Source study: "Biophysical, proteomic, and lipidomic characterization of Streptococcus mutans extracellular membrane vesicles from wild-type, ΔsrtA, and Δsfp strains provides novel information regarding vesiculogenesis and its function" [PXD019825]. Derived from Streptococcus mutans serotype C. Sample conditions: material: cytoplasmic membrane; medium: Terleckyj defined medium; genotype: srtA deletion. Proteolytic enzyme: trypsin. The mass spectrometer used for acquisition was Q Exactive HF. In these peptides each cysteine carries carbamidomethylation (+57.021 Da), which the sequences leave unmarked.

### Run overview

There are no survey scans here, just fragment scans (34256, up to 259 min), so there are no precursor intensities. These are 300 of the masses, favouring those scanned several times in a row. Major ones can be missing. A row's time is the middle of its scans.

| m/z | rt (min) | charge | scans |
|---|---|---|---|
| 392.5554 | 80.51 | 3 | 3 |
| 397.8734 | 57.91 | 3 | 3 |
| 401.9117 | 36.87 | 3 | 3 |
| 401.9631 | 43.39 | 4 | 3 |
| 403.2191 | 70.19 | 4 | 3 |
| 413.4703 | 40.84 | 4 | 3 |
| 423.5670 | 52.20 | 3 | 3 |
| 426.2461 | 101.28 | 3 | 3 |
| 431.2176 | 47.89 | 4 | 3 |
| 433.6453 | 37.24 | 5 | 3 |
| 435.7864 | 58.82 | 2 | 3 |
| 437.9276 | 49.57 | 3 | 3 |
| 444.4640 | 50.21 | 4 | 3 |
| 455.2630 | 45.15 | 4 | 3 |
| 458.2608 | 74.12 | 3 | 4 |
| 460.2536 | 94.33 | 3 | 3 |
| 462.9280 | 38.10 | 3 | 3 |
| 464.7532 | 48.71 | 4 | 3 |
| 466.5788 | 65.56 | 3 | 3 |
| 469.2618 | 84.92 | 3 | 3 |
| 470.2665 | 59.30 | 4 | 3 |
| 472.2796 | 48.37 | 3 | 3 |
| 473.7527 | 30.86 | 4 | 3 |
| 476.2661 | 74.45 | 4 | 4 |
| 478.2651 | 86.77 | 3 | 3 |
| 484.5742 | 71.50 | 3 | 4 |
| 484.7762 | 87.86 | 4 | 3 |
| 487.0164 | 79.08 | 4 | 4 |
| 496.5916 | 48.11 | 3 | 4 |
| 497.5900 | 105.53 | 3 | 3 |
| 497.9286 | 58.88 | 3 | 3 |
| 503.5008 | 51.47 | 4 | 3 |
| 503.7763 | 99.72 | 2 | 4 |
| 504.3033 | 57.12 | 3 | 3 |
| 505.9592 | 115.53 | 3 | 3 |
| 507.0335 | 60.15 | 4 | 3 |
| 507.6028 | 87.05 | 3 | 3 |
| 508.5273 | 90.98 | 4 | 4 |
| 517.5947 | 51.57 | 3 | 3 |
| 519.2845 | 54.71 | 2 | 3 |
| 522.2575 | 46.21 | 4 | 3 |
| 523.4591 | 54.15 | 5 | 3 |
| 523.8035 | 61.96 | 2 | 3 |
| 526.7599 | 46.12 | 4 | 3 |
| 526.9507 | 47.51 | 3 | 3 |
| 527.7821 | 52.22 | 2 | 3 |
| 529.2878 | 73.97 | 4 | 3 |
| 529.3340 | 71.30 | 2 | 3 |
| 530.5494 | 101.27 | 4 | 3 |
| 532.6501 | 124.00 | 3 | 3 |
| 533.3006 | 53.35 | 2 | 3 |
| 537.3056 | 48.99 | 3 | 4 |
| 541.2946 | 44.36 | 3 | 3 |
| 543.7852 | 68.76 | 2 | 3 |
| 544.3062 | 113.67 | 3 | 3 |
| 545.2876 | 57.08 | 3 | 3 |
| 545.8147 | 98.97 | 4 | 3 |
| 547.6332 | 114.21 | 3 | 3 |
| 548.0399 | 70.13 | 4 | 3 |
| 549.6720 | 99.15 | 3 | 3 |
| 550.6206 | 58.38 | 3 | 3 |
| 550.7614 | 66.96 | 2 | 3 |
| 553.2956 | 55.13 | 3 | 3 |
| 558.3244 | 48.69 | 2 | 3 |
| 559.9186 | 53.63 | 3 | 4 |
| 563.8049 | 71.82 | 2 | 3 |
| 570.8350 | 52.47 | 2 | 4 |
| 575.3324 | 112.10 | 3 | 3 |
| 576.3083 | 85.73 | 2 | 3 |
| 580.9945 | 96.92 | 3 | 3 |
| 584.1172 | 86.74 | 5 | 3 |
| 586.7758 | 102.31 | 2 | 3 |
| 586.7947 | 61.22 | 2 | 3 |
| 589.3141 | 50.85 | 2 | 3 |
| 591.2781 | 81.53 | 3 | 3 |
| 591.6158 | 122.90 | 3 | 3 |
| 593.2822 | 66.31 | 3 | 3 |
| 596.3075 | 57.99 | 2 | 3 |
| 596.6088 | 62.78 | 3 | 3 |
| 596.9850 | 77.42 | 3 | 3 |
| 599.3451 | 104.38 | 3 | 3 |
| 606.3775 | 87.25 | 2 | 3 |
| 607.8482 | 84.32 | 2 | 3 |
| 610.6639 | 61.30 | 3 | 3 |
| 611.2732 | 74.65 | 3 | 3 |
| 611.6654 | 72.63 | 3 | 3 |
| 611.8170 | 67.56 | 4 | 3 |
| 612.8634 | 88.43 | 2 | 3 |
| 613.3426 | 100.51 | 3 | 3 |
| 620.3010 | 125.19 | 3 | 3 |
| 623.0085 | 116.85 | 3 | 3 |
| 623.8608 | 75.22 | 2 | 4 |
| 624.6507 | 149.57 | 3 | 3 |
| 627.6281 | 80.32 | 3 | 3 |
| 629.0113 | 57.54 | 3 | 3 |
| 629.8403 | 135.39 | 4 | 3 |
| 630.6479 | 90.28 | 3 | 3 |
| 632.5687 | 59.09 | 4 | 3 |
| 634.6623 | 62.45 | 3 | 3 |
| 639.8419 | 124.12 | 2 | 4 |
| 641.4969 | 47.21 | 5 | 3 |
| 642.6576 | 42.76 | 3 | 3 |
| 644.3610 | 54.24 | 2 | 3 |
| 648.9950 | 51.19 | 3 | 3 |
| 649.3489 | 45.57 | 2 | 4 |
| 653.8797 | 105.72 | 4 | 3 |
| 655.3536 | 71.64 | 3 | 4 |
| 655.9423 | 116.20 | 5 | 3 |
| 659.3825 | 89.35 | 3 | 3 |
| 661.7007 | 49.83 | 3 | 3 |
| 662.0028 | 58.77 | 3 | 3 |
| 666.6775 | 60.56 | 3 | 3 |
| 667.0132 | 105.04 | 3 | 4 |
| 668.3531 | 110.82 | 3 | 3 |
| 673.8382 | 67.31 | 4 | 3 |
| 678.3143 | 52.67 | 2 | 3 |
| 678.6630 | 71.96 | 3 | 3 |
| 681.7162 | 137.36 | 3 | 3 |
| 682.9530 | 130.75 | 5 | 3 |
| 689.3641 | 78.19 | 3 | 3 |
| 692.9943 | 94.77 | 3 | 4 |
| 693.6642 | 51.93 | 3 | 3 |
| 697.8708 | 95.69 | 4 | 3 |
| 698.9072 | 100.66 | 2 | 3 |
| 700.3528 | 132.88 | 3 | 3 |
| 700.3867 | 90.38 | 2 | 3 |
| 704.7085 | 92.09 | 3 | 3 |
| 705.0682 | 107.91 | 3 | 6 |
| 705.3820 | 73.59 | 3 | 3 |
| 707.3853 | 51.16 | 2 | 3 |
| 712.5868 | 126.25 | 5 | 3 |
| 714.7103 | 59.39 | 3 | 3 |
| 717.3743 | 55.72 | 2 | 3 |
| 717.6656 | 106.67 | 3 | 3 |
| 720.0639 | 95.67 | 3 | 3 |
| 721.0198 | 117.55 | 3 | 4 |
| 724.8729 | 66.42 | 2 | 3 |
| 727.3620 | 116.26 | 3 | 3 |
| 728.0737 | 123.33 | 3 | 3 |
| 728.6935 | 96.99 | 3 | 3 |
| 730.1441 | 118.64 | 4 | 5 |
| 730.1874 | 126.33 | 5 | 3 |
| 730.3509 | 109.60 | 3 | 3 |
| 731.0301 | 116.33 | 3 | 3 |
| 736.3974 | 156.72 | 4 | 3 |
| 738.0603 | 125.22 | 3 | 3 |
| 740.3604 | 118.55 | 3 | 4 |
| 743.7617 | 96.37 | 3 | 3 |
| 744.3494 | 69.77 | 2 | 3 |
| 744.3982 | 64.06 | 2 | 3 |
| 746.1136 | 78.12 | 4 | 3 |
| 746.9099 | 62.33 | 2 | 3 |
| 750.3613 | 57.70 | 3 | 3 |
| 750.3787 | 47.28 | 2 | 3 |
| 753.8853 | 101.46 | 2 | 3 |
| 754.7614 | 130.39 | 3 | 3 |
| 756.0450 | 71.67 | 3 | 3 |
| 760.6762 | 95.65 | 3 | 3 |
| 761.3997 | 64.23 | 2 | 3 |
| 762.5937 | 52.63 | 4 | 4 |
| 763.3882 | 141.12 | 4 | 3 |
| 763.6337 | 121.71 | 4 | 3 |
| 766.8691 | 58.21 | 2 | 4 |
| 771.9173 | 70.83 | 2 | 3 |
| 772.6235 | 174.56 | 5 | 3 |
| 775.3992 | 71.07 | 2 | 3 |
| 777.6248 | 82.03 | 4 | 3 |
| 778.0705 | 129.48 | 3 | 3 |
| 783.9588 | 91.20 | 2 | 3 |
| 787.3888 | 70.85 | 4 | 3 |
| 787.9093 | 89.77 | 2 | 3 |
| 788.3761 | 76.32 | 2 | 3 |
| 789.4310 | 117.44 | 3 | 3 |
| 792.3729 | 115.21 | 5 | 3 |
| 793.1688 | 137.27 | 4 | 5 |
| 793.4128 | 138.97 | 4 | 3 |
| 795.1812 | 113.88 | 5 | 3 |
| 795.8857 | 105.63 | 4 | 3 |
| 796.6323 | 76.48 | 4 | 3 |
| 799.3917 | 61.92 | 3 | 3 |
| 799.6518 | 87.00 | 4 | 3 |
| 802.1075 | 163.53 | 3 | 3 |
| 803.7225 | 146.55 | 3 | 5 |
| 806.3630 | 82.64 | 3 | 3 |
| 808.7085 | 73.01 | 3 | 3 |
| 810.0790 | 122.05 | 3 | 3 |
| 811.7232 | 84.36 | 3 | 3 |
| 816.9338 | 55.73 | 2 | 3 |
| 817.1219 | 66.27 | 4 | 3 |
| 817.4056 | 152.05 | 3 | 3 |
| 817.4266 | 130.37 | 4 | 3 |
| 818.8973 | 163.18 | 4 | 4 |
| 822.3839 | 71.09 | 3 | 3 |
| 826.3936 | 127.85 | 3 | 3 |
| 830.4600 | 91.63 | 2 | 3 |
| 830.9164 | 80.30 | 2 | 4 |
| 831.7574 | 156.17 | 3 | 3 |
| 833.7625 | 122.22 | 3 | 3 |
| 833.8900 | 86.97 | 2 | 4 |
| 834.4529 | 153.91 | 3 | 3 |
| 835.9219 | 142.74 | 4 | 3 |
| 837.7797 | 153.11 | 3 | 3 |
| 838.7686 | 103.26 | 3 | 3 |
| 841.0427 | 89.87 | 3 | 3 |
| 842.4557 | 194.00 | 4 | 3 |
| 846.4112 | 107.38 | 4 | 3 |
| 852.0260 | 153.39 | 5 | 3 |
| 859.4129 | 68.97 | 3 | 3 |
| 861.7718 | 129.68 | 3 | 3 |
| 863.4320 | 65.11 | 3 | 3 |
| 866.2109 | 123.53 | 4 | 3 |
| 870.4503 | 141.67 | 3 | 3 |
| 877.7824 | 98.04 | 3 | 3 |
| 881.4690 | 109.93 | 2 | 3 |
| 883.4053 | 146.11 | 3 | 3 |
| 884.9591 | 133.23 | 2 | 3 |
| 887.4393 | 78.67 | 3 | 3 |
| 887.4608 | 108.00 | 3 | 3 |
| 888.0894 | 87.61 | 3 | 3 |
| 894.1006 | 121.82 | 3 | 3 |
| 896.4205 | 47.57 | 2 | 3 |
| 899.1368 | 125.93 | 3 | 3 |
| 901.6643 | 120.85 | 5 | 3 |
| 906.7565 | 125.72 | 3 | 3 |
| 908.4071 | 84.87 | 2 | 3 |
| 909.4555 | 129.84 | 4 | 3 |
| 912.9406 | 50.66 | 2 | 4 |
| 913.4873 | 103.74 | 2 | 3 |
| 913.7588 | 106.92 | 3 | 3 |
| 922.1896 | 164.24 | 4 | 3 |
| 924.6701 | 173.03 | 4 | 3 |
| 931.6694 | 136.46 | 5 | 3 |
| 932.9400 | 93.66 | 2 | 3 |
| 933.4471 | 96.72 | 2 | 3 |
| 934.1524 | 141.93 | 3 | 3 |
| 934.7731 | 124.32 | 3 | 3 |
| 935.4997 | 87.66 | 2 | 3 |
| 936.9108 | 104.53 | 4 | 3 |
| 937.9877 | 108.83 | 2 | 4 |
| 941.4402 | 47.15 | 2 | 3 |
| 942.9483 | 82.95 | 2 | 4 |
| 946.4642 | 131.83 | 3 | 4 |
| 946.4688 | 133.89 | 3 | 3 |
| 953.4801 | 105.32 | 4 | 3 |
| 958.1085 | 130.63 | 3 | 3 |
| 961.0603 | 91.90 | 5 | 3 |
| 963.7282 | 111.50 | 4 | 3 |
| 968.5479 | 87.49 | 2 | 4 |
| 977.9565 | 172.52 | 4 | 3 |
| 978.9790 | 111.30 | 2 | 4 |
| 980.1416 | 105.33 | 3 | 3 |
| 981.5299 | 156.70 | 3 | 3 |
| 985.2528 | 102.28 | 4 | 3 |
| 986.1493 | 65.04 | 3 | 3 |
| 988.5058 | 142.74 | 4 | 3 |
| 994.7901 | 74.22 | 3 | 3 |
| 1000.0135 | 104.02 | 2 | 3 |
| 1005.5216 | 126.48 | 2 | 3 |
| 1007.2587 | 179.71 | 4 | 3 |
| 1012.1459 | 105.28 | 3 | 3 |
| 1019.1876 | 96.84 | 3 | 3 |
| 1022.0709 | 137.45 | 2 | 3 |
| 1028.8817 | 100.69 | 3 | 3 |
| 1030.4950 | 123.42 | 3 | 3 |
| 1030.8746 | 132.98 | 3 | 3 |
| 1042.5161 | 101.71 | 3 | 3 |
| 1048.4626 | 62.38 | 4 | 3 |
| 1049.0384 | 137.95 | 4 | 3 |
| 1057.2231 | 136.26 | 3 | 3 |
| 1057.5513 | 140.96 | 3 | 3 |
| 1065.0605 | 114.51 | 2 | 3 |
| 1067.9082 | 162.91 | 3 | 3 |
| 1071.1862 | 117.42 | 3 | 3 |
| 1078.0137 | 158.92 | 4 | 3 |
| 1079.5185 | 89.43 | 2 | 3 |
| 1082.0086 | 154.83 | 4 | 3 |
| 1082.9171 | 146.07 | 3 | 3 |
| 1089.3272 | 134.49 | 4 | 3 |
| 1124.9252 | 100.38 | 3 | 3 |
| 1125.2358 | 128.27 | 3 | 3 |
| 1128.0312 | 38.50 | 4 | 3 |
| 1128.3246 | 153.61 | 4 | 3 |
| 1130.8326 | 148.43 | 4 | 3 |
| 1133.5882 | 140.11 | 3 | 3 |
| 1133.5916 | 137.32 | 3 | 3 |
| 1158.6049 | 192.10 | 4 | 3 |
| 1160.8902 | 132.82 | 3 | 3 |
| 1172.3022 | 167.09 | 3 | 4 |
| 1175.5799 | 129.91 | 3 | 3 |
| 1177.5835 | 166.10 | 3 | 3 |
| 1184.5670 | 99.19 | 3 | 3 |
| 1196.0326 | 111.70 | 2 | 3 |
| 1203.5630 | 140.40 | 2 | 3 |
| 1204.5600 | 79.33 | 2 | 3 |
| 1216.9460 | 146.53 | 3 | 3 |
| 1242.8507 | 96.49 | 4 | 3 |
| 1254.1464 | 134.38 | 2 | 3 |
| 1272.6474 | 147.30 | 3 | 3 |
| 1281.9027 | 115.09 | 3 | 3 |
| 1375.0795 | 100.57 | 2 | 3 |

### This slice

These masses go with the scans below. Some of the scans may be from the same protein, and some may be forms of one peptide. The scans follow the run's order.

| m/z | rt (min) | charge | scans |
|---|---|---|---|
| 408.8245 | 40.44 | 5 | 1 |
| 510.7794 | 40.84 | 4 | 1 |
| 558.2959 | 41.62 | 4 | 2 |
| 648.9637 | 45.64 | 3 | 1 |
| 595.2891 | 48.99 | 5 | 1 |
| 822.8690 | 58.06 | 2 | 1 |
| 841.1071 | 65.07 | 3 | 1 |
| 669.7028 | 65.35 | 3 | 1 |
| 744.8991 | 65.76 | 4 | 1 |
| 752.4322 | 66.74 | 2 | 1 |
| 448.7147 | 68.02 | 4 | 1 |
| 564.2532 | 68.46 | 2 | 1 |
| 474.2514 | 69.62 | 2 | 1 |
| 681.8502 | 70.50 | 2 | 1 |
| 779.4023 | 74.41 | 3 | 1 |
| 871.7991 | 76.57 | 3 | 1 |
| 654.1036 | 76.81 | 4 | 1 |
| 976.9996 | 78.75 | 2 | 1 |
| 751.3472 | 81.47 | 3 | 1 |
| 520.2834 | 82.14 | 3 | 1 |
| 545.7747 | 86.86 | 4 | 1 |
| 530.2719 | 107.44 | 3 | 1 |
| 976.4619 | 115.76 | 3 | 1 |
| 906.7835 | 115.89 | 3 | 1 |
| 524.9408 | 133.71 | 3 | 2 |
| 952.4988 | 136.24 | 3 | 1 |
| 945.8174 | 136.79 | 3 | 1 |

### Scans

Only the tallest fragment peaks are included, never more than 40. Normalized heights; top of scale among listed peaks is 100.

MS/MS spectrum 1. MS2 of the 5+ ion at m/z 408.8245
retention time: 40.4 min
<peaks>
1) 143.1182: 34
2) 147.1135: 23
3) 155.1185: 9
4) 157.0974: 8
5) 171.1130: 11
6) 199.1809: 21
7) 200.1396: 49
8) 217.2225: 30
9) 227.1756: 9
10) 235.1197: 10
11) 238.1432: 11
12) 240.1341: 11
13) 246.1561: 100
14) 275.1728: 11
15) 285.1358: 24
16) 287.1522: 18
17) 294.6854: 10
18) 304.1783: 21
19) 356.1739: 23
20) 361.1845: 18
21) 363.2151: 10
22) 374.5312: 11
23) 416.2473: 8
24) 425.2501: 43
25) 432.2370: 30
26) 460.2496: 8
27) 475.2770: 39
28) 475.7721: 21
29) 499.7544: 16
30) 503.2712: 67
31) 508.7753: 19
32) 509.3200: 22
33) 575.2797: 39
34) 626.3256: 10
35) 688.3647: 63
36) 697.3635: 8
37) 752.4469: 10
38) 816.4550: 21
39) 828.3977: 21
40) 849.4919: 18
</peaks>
Likeliest peptide: ILYGMNELGVTPDKPHKK 90%
Ions assigned:
- y7++, 425.2501
- y1, 147.1135
- y4, 509.3200
- a2, 199.1809
- y8++, 475.7721
- y7, 849.4919
- y6, 752.4469
- b2, 227.1756
- y7-H2O++, 416.2473
Looks chimeric with: FRQALAEKLDVDAR, charge 4, m/z 408.73; its peaks: y2 246.1561, b2 304.1783, y3 361.1845, b3 432.2370, y4 460.2496, b4 503.2712, y5 575.2797, y6 688.3647, y7 816.4550

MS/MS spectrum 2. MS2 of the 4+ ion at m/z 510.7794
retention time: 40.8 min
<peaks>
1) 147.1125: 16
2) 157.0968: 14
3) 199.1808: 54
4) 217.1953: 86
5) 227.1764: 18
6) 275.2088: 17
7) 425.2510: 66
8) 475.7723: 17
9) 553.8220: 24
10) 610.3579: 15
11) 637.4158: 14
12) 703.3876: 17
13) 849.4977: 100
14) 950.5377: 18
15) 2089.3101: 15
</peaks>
The same neutral mass as scan 1, in a different charge state and at about the same time. The peaks in common include scan 1's b2, y1, y7, y7++ and y8++.
Likeliest peptide: ILYGMNELGVTPDKPHKK 90%
Ions assigned:
- y7, 849.4977
- y7++, 425.2510
- a2, 199.1808
- y10++, 553.8220
- y8, 950.5377
- b2, 227.1764
- int. PDKPHK, 703.3876
- y2, 275.2088
- y8++, 475.7723
- y1, 147.1125
- y11++, 610.3579
- y5, 637.4158
- int. GV, 157.0968

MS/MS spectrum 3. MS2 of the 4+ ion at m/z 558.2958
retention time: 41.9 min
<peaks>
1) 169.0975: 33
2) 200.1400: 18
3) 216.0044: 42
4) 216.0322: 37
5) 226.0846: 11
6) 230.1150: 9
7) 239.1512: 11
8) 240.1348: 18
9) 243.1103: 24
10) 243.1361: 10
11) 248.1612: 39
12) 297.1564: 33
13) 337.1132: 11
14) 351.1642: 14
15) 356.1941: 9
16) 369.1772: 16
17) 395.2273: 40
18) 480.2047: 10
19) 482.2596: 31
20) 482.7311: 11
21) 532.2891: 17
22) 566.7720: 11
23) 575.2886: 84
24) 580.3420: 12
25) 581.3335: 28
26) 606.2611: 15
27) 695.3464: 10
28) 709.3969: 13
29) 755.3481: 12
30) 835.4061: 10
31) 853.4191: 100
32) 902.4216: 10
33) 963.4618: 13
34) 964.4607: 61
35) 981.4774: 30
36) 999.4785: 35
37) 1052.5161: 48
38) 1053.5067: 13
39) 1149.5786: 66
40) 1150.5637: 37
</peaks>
Likeliest peptide: QKEIVQQNLPAQGTYHFTK 90%
Ions assigned:
- y7, 853.4191
- y10++, 575.2886
- y10, 1149.5786
- y8-NH3, 964.4607
- y9, 1052.5161
- y3, 395.2273
- y2, 248.1612
- int. PA, 169.0975
- int. PAQ, 297.1564
- b4-NH3, 482.2596
- y8, 981.4774
- b5-NH3, 581.3335
- int. QN, 243.1103
- b2-NH3, 240.1348
- y4, 532.2891
- b3-NH3, 369.1772
- y8-H2O, 963.4618
- b6-NH3, 709.3969
- b5-H2O, 580.3420
- b2-H2O, 239.1512
- y10-NH3++, 566.7720
- y8-NH3++, 482.7311
- y7-H2O, 835.4061
- y5, 695.3464
- int. EI, 243.1361
- int. VQQ, 356.1941

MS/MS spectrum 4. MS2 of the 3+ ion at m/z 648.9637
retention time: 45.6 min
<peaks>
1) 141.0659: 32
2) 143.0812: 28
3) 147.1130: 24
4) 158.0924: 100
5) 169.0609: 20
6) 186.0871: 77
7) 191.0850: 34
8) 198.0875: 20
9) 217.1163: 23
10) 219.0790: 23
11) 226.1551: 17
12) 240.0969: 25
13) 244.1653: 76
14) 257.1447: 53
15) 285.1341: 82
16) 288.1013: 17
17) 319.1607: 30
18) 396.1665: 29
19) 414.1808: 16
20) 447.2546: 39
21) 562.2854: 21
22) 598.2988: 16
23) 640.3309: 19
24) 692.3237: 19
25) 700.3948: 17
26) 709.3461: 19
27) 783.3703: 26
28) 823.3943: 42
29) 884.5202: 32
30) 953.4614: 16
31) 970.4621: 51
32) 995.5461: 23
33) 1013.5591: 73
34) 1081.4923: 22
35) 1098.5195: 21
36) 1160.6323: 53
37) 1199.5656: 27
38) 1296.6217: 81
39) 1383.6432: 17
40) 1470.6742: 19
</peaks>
Likeliest peptide: NAASMSSPTQFNFDKGDK 99%
Ions assigned:
- a2, 158.0924
- y11, 1296.6217
- b2, 186.0871
- y8, 970.4621
- y7, 823.3943
- y4, 447.2546
- int. SM-CO, 191.0850
- y3, 319.1607
- int. AA, 143.0812
- y10, 1199.5656
- b3-NH3, 240.0969
- y1, 147.1130
- int. SM, 219.0790
- y9-NH3, 1081.4923
- y5, 562.2854
- y9, 1098.5195
- b2-NH3, 169.0609
- y6, 709.3461
- y12++, 692.3237
- y13, 1470.6742
- y12, 1383.6432
Looks chimeric with: HFELAANIGTPK, charge 2, m/z 649.35; its peaks: y2 244.1653, b2 285.1341, b5 598.2988, y7 700.3948, y9 884.5202, y10 1013.5591, y11 1160.6323

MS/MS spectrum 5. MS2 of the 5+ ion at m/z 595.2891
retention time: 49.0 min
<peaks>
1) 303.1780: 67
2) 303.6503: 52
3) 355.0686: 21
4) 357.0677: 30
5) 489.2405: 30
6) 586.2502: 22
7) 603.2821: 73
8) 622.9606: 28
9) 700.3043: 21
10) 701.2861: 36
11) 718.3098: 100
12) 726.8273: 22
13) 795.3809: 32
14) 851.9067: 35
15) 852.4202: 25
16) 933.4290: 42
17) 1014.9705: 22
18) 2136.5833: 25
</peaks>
Likeliest peptide: VSDHKNNSGNYHVHLYYLLDNGEQR 90%
Ions assigned:
- y6, 718.3098
- y5, 603.2821
- y2, 303.1780
- b16++, 933.4290
- y6-NH3, 701.2861
- b15++, 851.9067
- b7, 795.3809
- y4, 489.2405
- b13++, 726.8273
- b17++, 1014.9705
- y5-NH3, 586.2502
- y6-H2O, 700.3043

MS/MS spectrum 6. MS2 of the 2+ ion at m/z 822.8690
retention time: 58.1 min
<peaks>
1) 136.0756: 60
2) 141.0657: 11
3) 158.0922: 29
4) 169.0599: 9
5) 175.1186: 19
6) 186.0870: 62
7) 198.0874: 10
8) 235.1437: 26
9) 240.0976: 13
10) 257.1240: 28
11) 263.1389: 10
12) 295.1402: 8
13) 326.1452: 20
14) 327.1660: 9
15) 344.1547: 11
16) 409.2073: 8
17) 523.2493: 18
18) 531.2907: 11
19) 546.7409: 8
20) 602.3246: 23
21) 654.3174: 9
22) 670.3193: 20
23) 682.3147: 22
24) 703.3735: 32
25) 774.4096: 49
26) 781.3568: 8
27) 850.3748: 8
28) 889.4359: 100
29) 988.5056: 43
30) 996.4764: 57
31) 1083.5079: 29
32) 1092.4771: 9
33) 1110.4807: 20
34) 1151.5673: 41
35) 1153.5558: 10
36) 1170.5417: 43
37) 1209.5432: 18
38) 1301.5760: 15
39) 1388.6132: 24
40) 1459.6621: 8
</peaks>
Against scan 4, the neutral mass is about 300.15 Da lighter. Recurring here: scan 4's b2. Moved by the same mass: scan 4's y6 to 409.2073 (y3 here), y7 to 523.2493 (y4 here), y8 to 670.3193 (y5 here), y11 to 996.4764 (y8 here), y12 to 1083.5079 (y9 here).
Likeliest peptide: NAASMSSPTQFNFDK 99%
Ions assigned:
- b2, 186.0870
- y8, 996.4764
- y10, 1170.5417
- y9, 1083.5079
- a2, 158.0922
- b3, 257.1240
- y12, 1388.6132
- b4-H2O, 326.1452
- y5, 670.3193
- y4, 523.2493
- y11, 1301.5760
- b3-NH3, 240.0976
- b4, 344.1547
- int. PTQ, 327.1660
- b2-NH3, 169.0599
- y3, 409.2073
- y6-NH3, 781.3568
- y13, 1459.6621

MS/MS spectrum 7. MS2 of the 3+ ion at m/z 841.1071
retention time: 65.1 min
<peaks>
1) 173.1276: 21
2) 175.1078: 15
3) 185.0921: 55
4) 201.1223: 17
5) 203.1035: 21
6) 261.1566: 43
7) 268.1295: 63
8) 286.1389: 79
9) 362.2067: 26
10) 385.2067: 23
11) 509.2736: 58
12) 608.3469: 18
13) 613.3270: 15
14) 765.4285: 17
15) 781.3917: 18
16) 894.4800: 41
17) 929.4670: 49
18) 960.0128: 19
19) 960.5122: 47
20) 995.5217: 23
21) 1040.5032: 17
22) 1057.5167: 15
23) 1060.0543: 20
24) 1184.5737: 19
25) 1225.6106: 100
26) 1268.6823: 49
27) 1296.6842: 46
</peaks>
Likeliest peptide: TTTVEAPNRVNLPAQGTYVFTNK 99%
Ions assigned:
- y11, 1225.6106
- b3-H2O, 286.1389
- y4, 509.2736
- b2-H2O, 185.0921
- y8, 929.4670
- b12, 1296.6842
- y2, 261.1566
- y3, 362.2067
- b4-H2O, 385.2067
- y18++, 995.5217
- int. TV-CO, 173.1276
- b2, 203.1035
- y19++, 1060.0543
- y17++, 960.0128
- y5, 608.3469
- int. TV, 201.1223
- y9-NH3, 1040.5032
- y9, 1057.5167
- a2, 175.1078

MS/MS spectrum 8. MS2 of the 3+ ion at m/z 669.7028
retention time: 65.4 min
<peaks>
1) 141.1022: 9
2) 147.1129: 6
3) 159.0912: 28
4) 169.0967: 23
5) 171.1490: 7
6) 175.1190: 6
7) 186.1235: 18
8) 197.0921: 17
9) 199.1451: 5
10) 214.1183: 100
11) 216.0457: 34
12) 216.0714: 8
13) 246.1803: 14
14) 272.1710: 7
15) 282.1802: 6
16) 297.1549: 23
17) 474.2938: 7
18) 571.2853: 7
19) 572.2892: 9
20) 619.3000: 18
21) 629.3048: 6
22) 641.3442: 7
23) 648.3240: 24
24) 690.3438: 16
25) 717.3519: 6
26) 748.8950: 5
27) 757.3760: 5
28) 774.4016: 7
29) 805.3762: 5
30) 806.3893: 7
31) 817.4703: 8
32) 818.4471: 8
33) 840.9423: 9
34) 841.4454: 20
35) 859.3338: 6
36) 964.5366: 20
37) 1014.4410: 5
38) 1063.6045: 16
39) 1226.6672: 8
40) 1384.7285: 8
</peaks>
Likeliest peptide: VNLPAQGTYVFTNKVEVK 99%
Ions assigned:
- b2, 214.1183
- int. PAQ, 297.1549
- int. PA, 169.0967
- y8, 964.5366
- a2, 186.1235
- b2-NH3, 197.0921
- y9, 1063.6045
- y2, 246.1803
- int. PA-CO, 141.1022
- y15++, 840.9423
- y12, 1384.7285
- y10, 1226.6672
- y7, 817.4703
- y4, 474.2938
- y1, 147.1129
- int. LPA, 282.1802

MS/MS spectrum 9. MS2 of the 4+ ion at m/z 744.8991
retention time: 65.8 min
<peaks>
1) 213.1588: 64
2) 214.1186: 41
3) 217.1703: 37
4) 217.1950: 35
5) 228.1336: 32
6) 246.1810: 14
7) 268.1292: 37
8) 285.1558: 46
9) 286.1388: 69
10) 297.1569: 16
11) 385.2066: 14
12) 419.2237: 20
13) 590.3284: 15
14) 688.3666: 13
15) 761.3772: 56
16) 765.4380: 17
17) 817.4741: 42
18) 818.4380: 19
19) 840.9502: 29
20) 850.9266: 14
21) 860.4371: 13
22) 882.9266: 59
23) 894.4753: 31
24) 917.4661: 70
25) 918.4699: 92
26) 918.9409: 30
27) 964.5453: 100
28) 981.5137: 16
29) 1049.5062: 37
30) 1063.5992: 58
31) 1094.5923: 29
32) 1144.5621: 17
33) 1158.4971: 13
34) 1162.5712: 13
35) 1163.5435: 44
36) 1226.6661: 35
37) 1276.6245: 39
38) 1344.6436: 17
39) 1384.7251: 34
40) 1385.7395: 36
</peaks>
Against scan 7, this peptide measures about 455.27 Da heavier. Shifted by that mass: that scan's y3 to 817.4741 (y7 here), y4 to 964.5453 (y8 here), y5 to 1063.5992 (y9 here), y8 to 1384.7251 (y12 here).
Likeliest peptide: TTTVEAPNRVNLPAQGTYVFTNKVEVK 90%
Ions assigned:
- y8, 964.5453
- b3-H2O, 286.1388
- y9, 1063.5992
- y7, 817.4741
- y12 M+1, 1385.7395
- y10, 1226.6661
- y12, 1384.7251
- y15++, 840.9502
- int. PAQ, 297.1569
- y2, 246.1810
- b4-H2O, 385.2066
- b13-H2O++, 688.3666

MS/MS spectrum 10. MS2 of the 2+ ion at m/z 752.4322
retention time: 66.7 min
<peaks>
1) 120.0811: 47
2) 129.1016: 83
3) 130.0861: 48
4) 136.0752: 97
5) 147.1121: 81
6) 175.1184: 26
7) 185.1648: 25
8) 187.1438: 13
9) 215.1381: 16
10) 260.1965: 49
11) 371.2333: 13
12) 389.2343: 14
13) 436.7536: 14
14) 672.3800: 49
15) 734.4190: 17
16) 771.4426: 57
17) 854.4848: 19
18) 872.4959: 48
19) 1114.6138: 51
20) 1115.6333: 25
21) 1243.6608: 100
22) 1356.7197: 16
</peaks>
Likeliest peptide: RYAPIAVTIEELK picked at isotope +1 99%
Ions assigned:
- b11, 1243.6608
- imm(Y), 136.0752
- y1-H2O, 129.1016
- y1, 147.1121
- b7, 771.4426
- b10, 1114.6138
- b6, 672.3800
- y2, 260.1965
- y1-NH3, 130.0861
- b8, 872.4959
- b8-H2O, 854.4848
- int. TI, 215.1381
- y3, 389.2343
- b8++, 436.7536
- int. TI-CO, 187.1438
- y3-H2O, 371.2333

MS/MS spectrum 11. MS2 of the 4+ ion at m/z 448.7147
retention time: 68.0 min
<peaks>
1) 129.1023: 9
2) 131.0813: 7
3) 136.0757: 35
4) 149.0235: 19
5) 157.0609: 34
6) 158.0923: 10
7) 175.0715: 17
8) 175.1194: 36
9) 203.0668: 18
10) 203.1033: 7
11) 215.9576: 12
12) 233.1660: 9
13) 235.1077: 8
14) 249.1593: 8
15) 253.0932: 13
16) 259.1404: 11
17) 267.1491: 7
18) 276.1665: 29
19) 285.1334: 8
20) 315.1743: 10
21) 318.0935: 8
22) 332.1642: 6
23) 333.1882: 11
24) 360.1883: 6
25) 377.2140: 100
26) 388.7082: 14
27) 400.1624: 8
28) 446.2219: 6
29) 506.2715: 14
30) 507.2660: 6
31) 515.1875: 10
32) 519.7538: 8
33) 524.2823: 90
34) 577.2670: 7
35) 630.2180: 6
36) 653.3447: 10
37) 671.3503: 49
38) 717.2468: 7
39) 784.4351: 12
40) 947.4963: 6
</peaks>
Likeliest peptide: SDDFHDKYLFFTTR 99%
Ions assigned:
- y3, 377.2140
- y4, 524.2823
- y5, 671.3503
- y1, 175.1194
- imm(Y), 136.0757
- y2, 276.1665
- b2, 203.0668
- a2, 175.0715
- y4-H2O, 506.2715
- int. HD, 253.0932
- y6, 784.4351
- y2-NH3, 259.1404
- int. DDFH, 515.1875
- y1-NH3, 158.0923
- y5-H2O, 653.3447
- int. FH, 285.1334
- b3, 318.0935
- int. DFH, 400.1624
- int. TT, 203.1033
- b6, 717.2468
- y3-NH3, 360.1883
- y7, 947.4963

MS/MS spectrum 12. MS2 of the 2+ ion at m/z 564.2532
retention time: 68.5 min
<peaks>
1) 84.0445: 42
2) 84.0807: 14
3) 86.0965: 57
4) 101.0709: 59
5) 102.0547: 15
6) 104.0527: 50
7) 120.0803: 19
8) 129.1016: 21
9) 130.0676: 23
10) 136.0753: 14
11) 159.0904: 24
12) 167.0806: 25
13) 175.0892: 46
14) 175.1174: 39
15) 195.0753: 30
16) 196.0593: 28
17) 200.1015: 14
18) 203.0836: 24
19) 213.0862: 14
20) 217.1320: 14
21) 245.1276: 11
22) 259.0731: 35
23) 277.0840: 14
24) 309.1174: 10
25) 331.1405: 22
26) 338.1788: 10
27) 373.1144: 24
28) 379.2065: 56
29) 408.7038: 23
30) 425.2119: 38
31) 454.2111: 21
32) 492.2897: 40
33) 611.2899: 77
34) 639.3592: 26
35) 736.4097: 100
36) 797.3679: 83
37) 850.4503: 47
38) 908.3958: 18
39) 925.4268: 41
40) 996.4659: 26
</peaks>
Likeliest peptide: MAQWWSYR 90%
Ions assigned:
- y5, 797.3679
- y4, 611.2899
- imm(Q), 101.0709
- imm(M), 104.0527
- a2, 175.0892
- imm(Q-NH3), 84.0445
- y6, 925.4268
- y1, 175.1174
- y3, 425.2119
- y7, 996.4659
- b2, 203.0836
- imm(W), 159.0904
- b3, 331.1405
- y6-H2O++, 454.2111
- y6-NH3, 908.3958
- imm(Y), 136.0753
- int. AQ, 200.1015
- y2, 338.1788
Looks chimeric with: EM[Oxidation]NPFLGFR, charge 2, m/z 563.77; its peaks: b2 277.0840, y3 379.2065, y4 492.2897, y5 639.3592, y6 736.4097, y7 850.4503

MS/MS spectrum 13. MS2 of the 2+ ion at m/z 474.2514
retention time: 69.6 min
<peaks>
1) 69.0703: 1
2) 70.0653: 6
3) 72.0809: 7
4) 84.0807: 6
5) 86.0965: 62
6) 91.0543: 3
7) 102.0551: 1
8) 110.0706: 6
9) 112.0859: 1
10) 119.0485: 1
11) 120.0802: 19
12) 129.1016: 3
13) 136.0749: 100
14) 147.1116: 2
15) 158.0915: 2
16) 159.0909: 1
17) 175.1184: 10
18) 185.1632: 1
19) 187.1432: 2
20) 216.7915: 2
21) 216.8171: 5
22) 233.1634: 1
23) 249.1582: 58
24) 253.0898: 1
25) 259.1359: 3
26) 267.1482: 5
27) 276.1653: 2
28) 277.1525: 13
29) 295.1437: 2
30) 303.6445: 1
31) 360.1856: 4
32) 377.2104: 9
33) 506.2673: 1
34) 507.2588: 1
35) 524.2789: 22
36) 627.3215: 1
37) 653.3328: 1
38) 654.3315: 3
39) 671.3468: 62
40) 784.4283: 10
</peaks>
Relative to scan 11, this peptide measures about 844.34 Da lighter. The peaks in common include scan 11's y1, y2, y3, y4, y5 and y6.
Likeliest peptide: YLFFTTR 99%
Ions assigned:
- imm(Y), 136.0749
- y5, 671.3468
- imm(L/I), 86.0965
- a2, 249.1582
- y4, 524.2789
- imm(F), 120.0802
- b2, 277.1525
- y1, 175.1184
- y6, 784.4283
- y3, 377.2104
- int. FF-CO, 267.1482
- y3-NH3, 360.1856
- y2-NH3, 259.1359
- y1-NH3, 158.0915
- int. FF, 295.1437
- y2, 276.1653
- y4-H2O, 506.2673
- imm(R-NH3), 112.0859
- y5-H2O, 653.3328

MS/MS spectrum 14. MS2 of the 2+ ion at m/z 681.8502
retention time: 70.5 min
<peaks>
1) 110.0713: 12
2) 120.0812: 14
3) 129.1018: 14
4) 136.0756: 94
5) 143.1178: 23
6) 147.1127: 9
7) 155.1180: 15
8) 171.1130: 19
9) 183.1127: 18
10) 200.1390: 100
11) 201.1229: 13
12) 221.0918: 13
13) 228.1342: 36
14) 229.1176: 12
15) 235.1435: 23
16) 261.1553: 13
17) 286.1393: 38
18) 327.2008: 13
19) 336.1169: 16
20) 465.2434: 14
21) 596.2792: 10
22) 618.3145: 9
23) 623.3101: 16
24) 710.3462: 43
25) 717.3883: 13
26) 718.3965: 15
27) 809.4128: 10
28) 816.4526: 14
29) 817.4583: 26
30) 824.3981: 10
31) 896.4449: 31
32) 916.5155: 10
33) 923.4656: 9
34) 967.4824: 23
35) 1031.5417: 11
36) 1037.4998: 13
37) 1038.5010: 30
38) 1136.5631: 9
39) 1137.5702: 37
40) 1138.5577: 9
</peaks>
Likeliest peptide: NLVDVNLTSEMK 90%
Ions assigned:
- a2, 200.1390
- b2, 228.1342
- y1-H2O, 129.1018
- b3, 327.2008
- y1, 147.1127

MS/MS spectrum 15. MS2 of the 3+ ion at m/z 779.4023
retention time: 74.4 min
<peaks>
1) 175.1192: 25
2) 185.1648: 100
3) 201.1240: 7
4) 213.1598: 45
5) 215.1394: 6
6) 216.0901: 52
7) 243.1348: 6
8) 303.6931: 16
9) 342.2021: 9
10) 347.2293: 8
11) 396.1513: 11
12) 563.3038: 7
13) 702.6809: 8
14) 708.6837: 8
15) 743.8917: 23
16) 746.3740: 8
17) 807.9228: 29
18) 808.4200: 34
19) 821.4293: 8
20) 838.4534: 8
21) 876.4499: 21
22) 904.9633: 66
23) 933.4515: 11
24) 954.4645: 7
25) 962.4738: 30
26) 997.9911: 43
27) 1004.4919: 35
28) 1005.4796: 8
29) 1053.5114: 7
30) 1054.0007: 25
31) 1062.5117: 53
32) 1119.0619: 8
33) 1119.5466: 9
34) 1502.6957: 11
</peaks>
Likeliest peptide: VLEADGHQWISYVSYSGIRR 90%
Ions assigned:
- a2, 185.1648
- y15++, 904.9633
- y18++, 1062.5117
- b2, 213.1598
- y17++, 997.9911
- y13++ M+1, 808.4200
- y16++, 962.4738
- y13++, 807.9228
- y18-NH3++, 1054.0007
- y1, 175.1192
- y12++, 743.8917
- y14++, 876.4499
- b3, 342.2021
- y7-NH3, 821.4293
- y19+++, 746.3740
- y7, 838.4534
- y19++, 1119.0619
- y18+++, 708.6837
- y18-H2O++, 1053.5114
- int. IS, 201.1240
- int. LE-CO, 215.1394
- int. LE, 243.1348

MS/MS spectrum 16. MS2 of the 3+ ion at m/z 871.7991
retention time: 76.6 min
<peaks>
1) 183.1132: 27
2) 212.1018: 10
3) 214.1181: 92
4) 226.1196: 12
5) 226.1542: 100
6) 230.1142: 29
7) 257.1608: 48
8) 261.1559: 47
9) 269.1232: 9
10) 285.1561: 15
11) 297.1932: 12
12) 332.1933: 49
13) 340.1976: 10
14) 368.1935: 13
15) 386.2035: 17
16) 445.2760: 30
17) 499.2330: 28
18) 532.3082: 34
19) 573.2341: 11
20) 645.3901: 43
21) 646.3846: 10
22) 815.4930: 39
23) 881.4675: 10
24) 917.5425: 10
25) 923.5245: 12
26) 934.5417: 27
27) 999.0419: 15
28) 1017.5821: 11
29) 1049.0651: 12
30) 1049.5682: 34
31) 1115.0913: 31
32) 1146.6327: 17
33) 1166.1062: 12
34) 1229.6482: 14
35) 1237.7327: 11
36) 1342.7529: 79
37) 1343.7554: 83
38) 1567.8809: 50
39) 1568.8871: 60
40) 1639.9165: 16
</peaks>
Likeliest peptide: GVGATMTEVEAPKPVETTGIISIANK 99%
Ions assigned:
- int. PK, 226.1542
- b3, 214.1181
- y13 M+1, 1343.7554
- y13, 1342.7529
- y15 M+1, 1568.8871
- y15, 1567.8809
- y3, 332.1933
- a4, 257.1608
- y2, 261.1559
- y6, 645.3901
- y8, 815.4930
- y5, 532.3082
- y4, 445.2760
- int. GAT, 230.1142
- b6-H2O, 499.2330
- b5, 386.2035
- y11, 1146.6327
- b4, 285.1561
- b5-H2O, 368.1935
- int. APK, 297.1932
- y20++, 1049.0651
- y10, 1017.5821
- int. GAT-H2O, 212.1018

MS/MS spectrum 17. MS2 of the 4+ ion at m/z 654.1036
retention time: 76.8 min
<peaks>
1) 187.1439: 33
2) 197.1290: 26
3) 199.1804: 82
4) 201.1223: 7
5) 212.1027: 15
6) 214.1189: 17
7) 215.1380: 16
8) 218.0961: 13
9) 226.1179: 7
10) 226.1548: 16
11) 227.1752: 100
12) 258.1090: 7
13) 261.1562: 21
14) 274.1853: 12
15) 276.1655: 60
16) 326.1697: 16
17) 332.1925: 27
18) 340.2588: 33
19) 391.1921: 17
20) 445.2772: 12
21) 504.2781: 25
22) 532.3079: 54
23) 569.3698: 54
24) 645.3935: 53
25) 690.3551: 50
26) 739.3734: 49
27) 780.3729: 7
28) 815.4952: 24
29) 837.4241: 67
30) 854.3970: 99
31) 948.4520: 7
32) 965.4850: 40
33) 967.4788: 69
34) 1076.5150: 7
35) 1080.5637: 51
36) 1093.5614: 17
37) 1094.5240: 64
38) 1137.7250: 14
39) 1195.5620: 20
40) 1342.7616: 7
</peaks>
Same neutral mass as scan 16, in a different charge state and at about the same time. Recurring here: that scan's b3, y2, y3, y4, y5, y6, y8 and y13.
Likeliest peptide: GVGATMTEVEAPKPVETTGIISIANK 90%
Ions assigned:
- y5, 532.3079
- y6, 645.3935
- y3, 332.1925
- y8, 815.4952
- y2, 261.1562
- b3, 214.1189
- y4, 445.2772
- y13, 1342.7616
Looks chimeric with: LTEQFWLDTR, charge 2, m/z 654.83; its peaks: b2 215.1380, y2 276.1655, y3 391.1921, y4 504.2781, y5 690.3551, y6 837.4241, y7 965.4850, y8 1094.5240

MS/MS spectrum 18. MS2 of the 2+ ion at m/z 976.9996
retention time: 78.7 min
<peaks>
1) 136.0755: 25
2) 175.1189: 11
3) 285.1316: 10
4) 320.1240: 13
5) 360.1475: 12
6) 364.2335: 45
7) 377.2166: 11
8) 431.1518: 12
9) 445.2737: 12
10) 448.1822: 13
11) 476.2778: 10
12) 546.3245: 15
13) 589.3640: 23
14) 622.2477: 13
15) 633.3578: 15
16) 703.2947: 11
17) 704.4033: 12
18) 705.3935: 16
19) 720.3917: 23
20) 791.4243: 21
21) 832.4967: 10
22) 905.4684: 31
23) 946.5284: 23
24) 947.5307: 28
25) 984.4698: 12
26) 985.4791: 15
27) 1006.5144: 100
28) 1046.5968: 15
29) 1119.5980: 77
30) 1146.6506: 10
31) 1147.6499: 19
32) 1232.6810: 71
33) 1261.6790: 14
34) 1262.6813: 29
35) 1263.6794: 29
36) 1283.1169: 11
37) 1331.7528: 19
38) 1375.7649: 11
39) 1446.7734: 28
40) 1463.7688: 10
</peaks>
Likeliest peptide: SSQGFDVLITNASSTQGIK 99%
Ions assigned:
- y10, 1006.5144
- y11, 1119.5980
- y12, 1232.6810
- y9, 905.4684
- y14, 1446.7734
- y7, 720.3917
- y8, 791.4243
- y13, 1331.7528
- y6, 633.3578
- y5, 546.3245
- b6, 622.2477
- int. QGFD, 448.1822
- int. GFD, 320.1240
- b4, 360.1475
- y4, 445.2737
- b7-H2O, 703.2947
Looks chimeric with: ILHFDETGAYTDTSIDTVNKDIVTTR, charge 3, m/z 975.82; its peaks: y1 175.1189, b3 364.2335, y3 377.2166, y5 589.3640, y8 946.5284, b9 984.4698, y10 1146.6506, y11 1261.6790

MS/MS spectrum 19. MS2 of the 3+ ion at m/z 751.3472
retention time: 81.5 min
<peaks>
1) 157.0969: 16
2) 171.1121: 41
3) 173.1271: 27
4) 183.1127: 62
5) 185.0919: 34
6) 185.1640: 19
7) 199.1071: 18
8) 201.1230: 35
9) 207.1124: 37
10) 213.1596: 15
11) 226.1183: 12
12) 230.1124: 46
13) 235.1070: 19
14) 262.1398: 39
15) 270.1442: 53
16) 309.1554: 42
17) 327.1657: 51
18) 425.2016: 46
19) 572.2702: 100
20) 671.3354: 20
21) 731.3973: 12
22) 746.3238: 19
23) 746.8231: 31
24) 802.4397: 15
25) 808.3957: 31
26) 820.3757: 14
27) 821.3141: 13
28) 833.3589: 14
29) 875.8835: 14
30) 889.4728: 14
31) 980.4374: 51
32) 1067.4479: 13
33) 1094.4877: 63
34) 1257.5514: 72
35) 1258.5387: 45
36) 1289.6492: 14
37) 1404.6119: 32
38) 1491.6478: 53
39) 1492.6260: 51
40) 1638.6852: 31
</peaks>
Likeliest peptide: LSSPTQFSFYNGDHVFYDK 99%
Ions assigned:
- y4, 572.2702
- y10, 1257.5514
- y9, 1094.4877
- b2-H2O, 183.1127
- b3-H2O, 270.1442
- y12, 1491.6478
- y5-H2O++, 327.1657
- y8, 980.4374
- int. TQ, 230.1124
- y3, 425.2016
- int. PT-CO, 171.1121
- y2, 262.1398
- int. FS-CO, 207.1124
- b2, 201.1230
- int. SP, 185.0919
- y11, 1404.6119
- y12++ M+1, 746.8231
- y6, 808.3957
- a2, 173.1271
- y5, 671.3354
- y12++, 746.3238
- int. FS, 235.1070
- int. PT, 199.1071
- int. SP-CO, 157.0969

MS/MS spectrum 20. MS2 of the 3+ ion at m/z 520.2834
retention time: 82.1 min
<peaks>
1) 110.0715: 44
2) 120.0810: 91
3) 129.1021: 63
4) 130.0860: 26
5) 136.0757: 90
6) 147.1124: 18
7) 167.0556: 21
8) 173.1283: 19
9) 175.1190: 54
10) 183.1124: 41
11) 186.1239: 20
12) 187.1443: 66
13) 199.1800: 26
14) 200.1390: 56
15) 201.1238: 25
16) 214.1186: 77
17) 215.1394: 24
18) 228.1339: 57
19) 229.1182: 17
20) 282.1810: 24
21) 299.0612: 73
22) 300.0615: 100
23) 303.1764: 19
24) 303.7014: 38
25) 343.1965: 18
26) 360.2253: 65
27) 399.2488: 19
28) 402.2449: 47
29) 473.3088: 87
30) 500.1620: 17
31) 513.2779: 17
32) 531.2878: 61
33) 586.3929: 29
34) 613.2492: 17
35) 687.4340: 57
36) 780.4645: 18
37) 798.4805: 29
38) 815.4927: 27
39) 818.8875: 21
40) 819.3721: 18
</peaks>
Likeliest peptide: LDDGETIQTIINVK 99%
Ions assigned:
- y4, 473.3088
- y3, 360.2253
- y1-H2O, 129.1021
- y6, 687.4340
- y7-NH3, 798.4805
- y5, 586.3929
- y7, 815.4927
- y1-NH3, 130.0860
- a2, 201.1238
- y7-H2O++, 399.2488
- y1, 147.1124
- y3-NH3, 343.1965
- b6-H2O, 613.2492
- b2, 229.1182

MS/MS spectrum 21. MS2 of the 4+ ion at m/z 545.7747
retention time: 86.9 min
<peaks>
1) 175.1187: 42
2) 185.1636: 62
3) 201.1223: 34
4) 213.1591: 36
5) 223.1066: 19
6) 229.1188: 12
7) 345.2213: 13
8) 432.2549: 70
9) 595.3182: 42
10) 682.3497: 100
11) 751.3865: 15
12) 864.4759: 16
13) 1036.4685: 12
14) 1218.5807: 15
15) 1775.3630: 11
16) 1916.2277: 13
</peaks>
Compared with scan 15, this peptide measures about 156.12 Da lighter. Recurring here: scan 15's b2 and y1. Shifted by that mass: scan 15's y7 to 682.3497 (y6 here).
Likeliest peptide: VLEADGHQWISYVSYSGIR 90%
Ions assigned:
- y6, 682.3497
- y4, 432.2549
- a2, 185.1636
- y5, 595.3182
- y1, 175.1187
- b2, 213.1591
- int. IS, 201.1223
- b11-H2O, 1218.5807
- y3, 345.2213

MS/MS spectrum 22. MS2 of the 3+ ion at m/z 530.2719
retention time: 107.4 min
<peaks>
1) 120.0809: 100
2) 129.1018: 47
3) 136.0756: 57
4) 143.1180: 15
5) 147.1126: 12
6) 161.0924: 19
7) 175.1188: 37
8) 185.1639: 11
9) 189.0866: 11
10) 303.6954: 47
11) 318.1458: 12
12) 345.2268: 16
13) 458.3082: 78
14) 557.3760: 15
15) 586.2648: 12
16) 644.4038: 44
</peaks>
Likeliest peptide: TSFIDYAM[Oxidation]SVIVAR 90%
Ions assigned:
- imm(F), 120.0809
- y4, 458.3082
- imm(Y), 136.0756
- y6, 644.4038
- y1, 175.1188
- a2, 161.0924
- y3, 345.2268
- y5, 557.3760
- b3-H2O, 318.1458
- b2, 189.0866

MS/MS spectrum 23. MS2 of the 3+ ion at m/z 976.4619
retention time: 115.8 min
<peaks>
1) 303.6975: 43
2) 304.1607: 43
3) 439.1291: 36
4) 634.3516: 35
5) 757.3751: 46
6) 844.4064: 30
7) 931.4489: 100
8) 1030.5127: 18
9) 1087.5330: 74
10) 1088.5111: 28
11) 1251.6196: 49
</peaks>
Likeliest peptide: LADEGIYEIDGICYDLGVSSPQLDER 60%
Ions assigned:
- y8, 931.4489
- y10, 1087.5330
- y6, 757.3751
- y2, 304.1607
- int. CYD, 439.1291
- y7, 844.4064
- y9, 1030.5127

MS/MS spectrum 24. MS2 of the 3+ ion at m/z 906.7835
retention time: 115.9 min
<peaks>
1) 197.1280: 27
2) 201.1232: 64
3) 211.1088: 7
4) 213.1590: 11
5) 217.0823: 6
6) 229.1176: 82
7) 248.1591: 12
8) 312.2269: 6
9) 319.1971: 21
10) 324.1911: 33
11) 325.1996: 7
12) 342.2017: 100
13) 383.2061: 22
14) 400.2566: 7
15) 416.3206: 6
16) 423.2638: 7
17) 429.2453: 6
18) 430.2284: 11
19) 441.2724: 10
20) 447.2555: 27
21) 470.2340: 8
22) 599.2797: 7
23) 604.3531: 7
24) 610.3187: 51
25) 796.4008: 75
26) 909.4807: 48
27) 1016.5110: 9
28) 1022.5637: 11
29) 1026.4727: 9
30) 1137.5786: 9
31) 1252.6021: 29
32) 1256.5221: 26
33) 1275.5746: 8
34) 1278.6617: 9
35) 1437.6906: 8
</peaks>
Likeliest peptide: EVLVPVWSEQNGQDDIIWYQATK 99%
Ions assigned:
- b3, 342.2017
- b2, 229.1176
- y6, 796.4008
- a2, 201.1232
- y5, 610.3187
- y7, 909.4807
- b3-H2O, 324.1911
- int. VP, 197.1280
- y4, 447.2555
- int. PVW, 383.2061
- y3, 319.1971
- y2, 248.1591
- y4-NH3, 430.2284
- y8, 1022.5637
- int. VL, 213.1590
- b4, 441.2724
- y12, 1437.6906
- b2-H2O, 211.1088
- b4-H2O, 423.2638
- int. PVWSE, 599.2797
- int. VLV, 312.2269
- int. SE, 217.0823
- y4-H2O, 429.2453

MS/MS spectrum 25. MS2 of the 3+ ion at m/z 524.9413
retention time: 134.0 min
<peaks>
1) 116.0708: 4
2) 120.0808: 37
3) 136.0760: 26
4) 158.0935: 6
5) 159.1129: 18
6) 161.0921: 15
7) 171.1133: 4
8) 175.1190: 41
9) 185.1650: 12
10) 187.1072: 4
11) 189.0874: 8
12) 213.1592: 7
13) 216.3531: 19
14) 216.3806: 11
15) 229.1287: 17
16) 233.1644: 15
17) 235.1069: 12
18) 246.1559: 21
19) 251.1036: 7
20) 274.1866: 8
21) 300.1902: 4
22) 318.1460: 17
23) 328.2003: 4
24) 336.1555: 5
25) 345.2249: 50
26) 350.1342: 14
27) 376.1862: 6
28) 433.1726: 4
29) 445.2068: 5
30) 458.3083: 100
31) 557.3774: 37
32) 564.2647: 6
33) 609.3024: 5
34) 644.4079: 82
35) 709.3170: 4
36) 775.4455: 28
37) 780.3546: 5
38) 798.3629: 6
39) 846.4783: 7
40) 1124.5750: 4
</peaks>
Compared with scan 22, the neutral mass is about 15.99 Da lighter. Shared peaks include scan 22's b2, y1, y3, y4, y5 and y6.
Likeliest peptide: TSFIDYAMSVIVAR 99%
Ions assigned:
- y4, 458.3083
- y6, 644.4079
- y3, 345.2249
- y1, 175.1190
- imm(F), 120.0808
- y5, 557.3774
- y7, 775.4455
- imm(Y), 136.0760
- y2, 246.1559
- int. SV-CO, 159.1129
- b3-H2O, 318.1460
- y2-NH3, 229.1287
- a2, 161.0921
- int. DYA, 350.1342
- int. VI-CO, 185.1650
- int. SF, 235.1069
- b2, 189.0874
- y8, 846.4783
- int. VI, 213.1592
- b5, 564.2647
- y1-NH3, 158.0935
- b7, 798.3629
- int. FID, 376.1862
- b3, 336.1555
- b7-H2O, 780.3546
- y3-NH3, 328.2003
- y10, 1124.5750
- int. SV, 187.1072
- int. VA, 171.1133
- b6-H2O, 709.3170
- int. SVI, 300.1902

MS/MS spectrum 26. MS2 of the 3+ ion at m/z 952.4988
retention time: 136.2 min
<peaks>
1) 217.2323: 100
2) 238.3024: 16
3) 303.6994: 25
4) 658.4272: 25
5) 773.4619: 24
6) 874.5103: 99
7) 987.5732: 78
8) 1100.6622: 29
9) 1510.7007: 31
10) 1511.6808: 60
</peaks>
Likeliest peptide: NGPLAGLVTVNDDEDIMIITDTGVIIR picked at isotope +1 40%; or N[Deamidated]GPLAGLVTVNDDEDIMIITDTGVIIR 15%
Deamidation and a 13C precursor both add about 1 Da.
Ions assigned (first sequence):
- y8, 874.5103
- y9, 987.5732
- b15, 1510.7007
- y10, 1100.6622
- y6, 658.4272
- y7, 773.4619

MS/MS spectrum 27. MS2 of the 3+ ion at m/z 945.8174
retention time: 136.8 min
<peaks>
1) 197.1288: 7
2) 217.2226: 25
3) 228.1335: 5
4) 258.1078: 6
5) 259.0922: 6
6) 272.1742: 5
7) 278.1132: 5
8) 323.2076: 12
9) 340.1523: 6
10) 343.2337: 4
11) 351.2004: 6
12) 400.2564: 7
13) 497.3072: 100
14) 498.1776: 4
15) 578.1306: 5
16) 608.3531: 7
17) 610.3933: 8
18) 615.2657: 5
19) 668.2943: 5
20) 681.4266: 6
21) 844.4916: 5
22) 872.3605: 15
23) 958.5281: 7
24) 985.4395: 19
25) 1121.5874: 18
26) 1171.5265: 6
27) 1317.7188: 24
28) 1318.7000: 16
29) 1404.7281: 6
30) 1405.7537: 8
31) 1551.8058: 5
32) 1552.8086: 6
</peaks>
Likeliest peptide: EEVQEADAIWIFSPVYNYAIPGPVK 99%
Ions assigned:
- y5, 497.3072
- y12, 1317.7188
- b9, 985.4395
- y10, 1121.5874
- b8, 872.3605
- y6, 610.3933
- y9, 958.5281
- int. PV, 197.1288
- y4, 400.2564
- b3-H2O, 340.1523
- y14 M+1, 1552.8086
- b10, 1171.5265
- int. PGPV, 351.2004
- b2, 259.0922
- int. QE, 258.1078
- y13, 1404.7281
- y7, 681.4266
- b6-H2O, 668.2943
- int. YN, 278.1132
- y14, 1551.8058
- int. VQ, 228.1335
- b5, 615.2657
- y8, 844.4916
- y3, 343.2337

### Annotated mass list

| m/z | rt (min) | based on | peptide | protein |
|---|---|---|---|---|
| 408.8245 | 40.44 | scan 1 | ILYGMNELGVTPDKPHKK | gyrA |
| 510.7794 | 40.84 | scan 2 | ILYGMNELGVTPDKPHKK | gyrA |
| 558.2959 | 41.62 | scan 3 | QKEIVQQNLPAQGTYHFTK | Putative 40K cell wall protein (D4AHF2) |
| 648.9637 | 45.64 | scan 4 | NAASMSSPTQFNFDKGDK | Putative 40K cell wall protein (D4AHF2) |
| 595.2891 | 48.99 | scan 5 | VSDHKNNSGNYHVHLYYLLDNGEQR | Putative 40K cell wall protein (D4AHF2) |
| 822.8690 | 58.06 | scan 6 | NAASMSSPTQFNFDK | Putative 40K cell wall protein (D4AHF2) |
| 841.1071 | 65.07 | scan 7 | TTTVEAPNRVNLPAQGTYVFTNK | Putative 40K cell wall protein (D4AHF2) |
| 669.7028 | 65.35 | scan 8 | VNLPAQGTYVFTNKVEVK | Putative 40K cell wall protein (D4AHF2) |
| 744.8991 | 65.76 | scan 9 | TTTVEAPNRVNLPAQGTYVFTNKVEVK | Putative 40K cell wall protein (D4AHF2) |
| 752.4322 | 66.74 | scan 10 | RYAPIAVTIEELK picked at isotope +1 | Putative 40K cell wall protein (D4AHF2) |
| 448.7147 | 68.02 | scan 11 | SDDFHDKYLFFTTR | gyrA |
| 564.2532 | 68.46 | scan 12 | MAQWWSYR | gyrA |
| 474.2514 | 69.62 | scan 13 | YLFFTTR | gyrA |
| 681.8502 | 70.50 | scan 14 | NLVDVNLTSEMK | gyrA |
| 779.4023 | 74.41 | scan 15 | VLEADGHQWISYVSYSGIRR | Putative 40K cell wall protein (D4AHF2) |
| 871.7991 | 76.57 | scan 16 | GVGATMTEVEAPKPVETTGIISIANK | Putative 40K cell wall protein (D4AHF2) |
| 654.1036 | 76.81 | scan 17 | GVGATMTEVEAPKPVETTGIISIANK | Putative 40K cell wall protein (D4AHF2) |
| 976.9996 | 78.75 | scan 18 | SSQGFDVLITNASSTQGIK | a variant or close relative of Putative 40K cell wall protein (D4AHF2) |
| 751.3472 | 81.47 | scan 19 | LSSPTQFSFYNGDHVFYDK | Putative 40K cell wall protein (D4AHF2) |
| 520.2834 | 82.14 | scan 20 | LDDGETIQTIINVK | gyrA |
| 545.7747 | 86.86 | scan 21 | VLEADGHQWISYVSYSGIR | Putative 40K cell wall protein (D4AHF2) |
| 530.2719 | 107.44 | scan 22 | TSFIDYAM[Oxidation]SVIVAR | gyrA |
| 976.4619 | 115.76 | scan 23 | LADEGIYEIDGICYDLGVSSPQLDER (uncertain) | rsmH, if the peptide is right |
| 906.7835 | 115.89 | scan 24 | EVLVPVWSEQNGQDDIIWYQATK | Putative 40K cell wall protein (D4AHF2) |
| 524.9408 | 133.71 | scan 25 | TSFIDYAMSVIVAR | gyrA |
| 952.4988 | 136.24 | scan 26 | NGPLAGLVTVNDDEDIMIITDTGVIIR picked at isotope +1 (only a guess) | gyrA, if the peptide is right |
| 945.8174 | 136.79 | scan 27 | EEVQEADAIWIFSPVYNYAIPGPVK | NADPH-dependent FMN reductase-like domain-containing protein (Q8DWD8) |

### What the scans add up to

- Scans 1, 2, 11, 12, 13, 14, 20, 22 and 25: 7 peptides of DNA gyrase subunit A (gyrA, A0A0E4G0D7). These scans cover residues 10-35, 51-68, 95-102 and 594-621 of its 825 residues. Scan 26 may belong here too.
- Scans 3, 4, 5, 6, 7, 8, 9, 10, 15, 16, 17, 18, 19, 21 and 24: 14 peptides of Putative 40K cell wall protein (D4AHF2) or of its close relatives.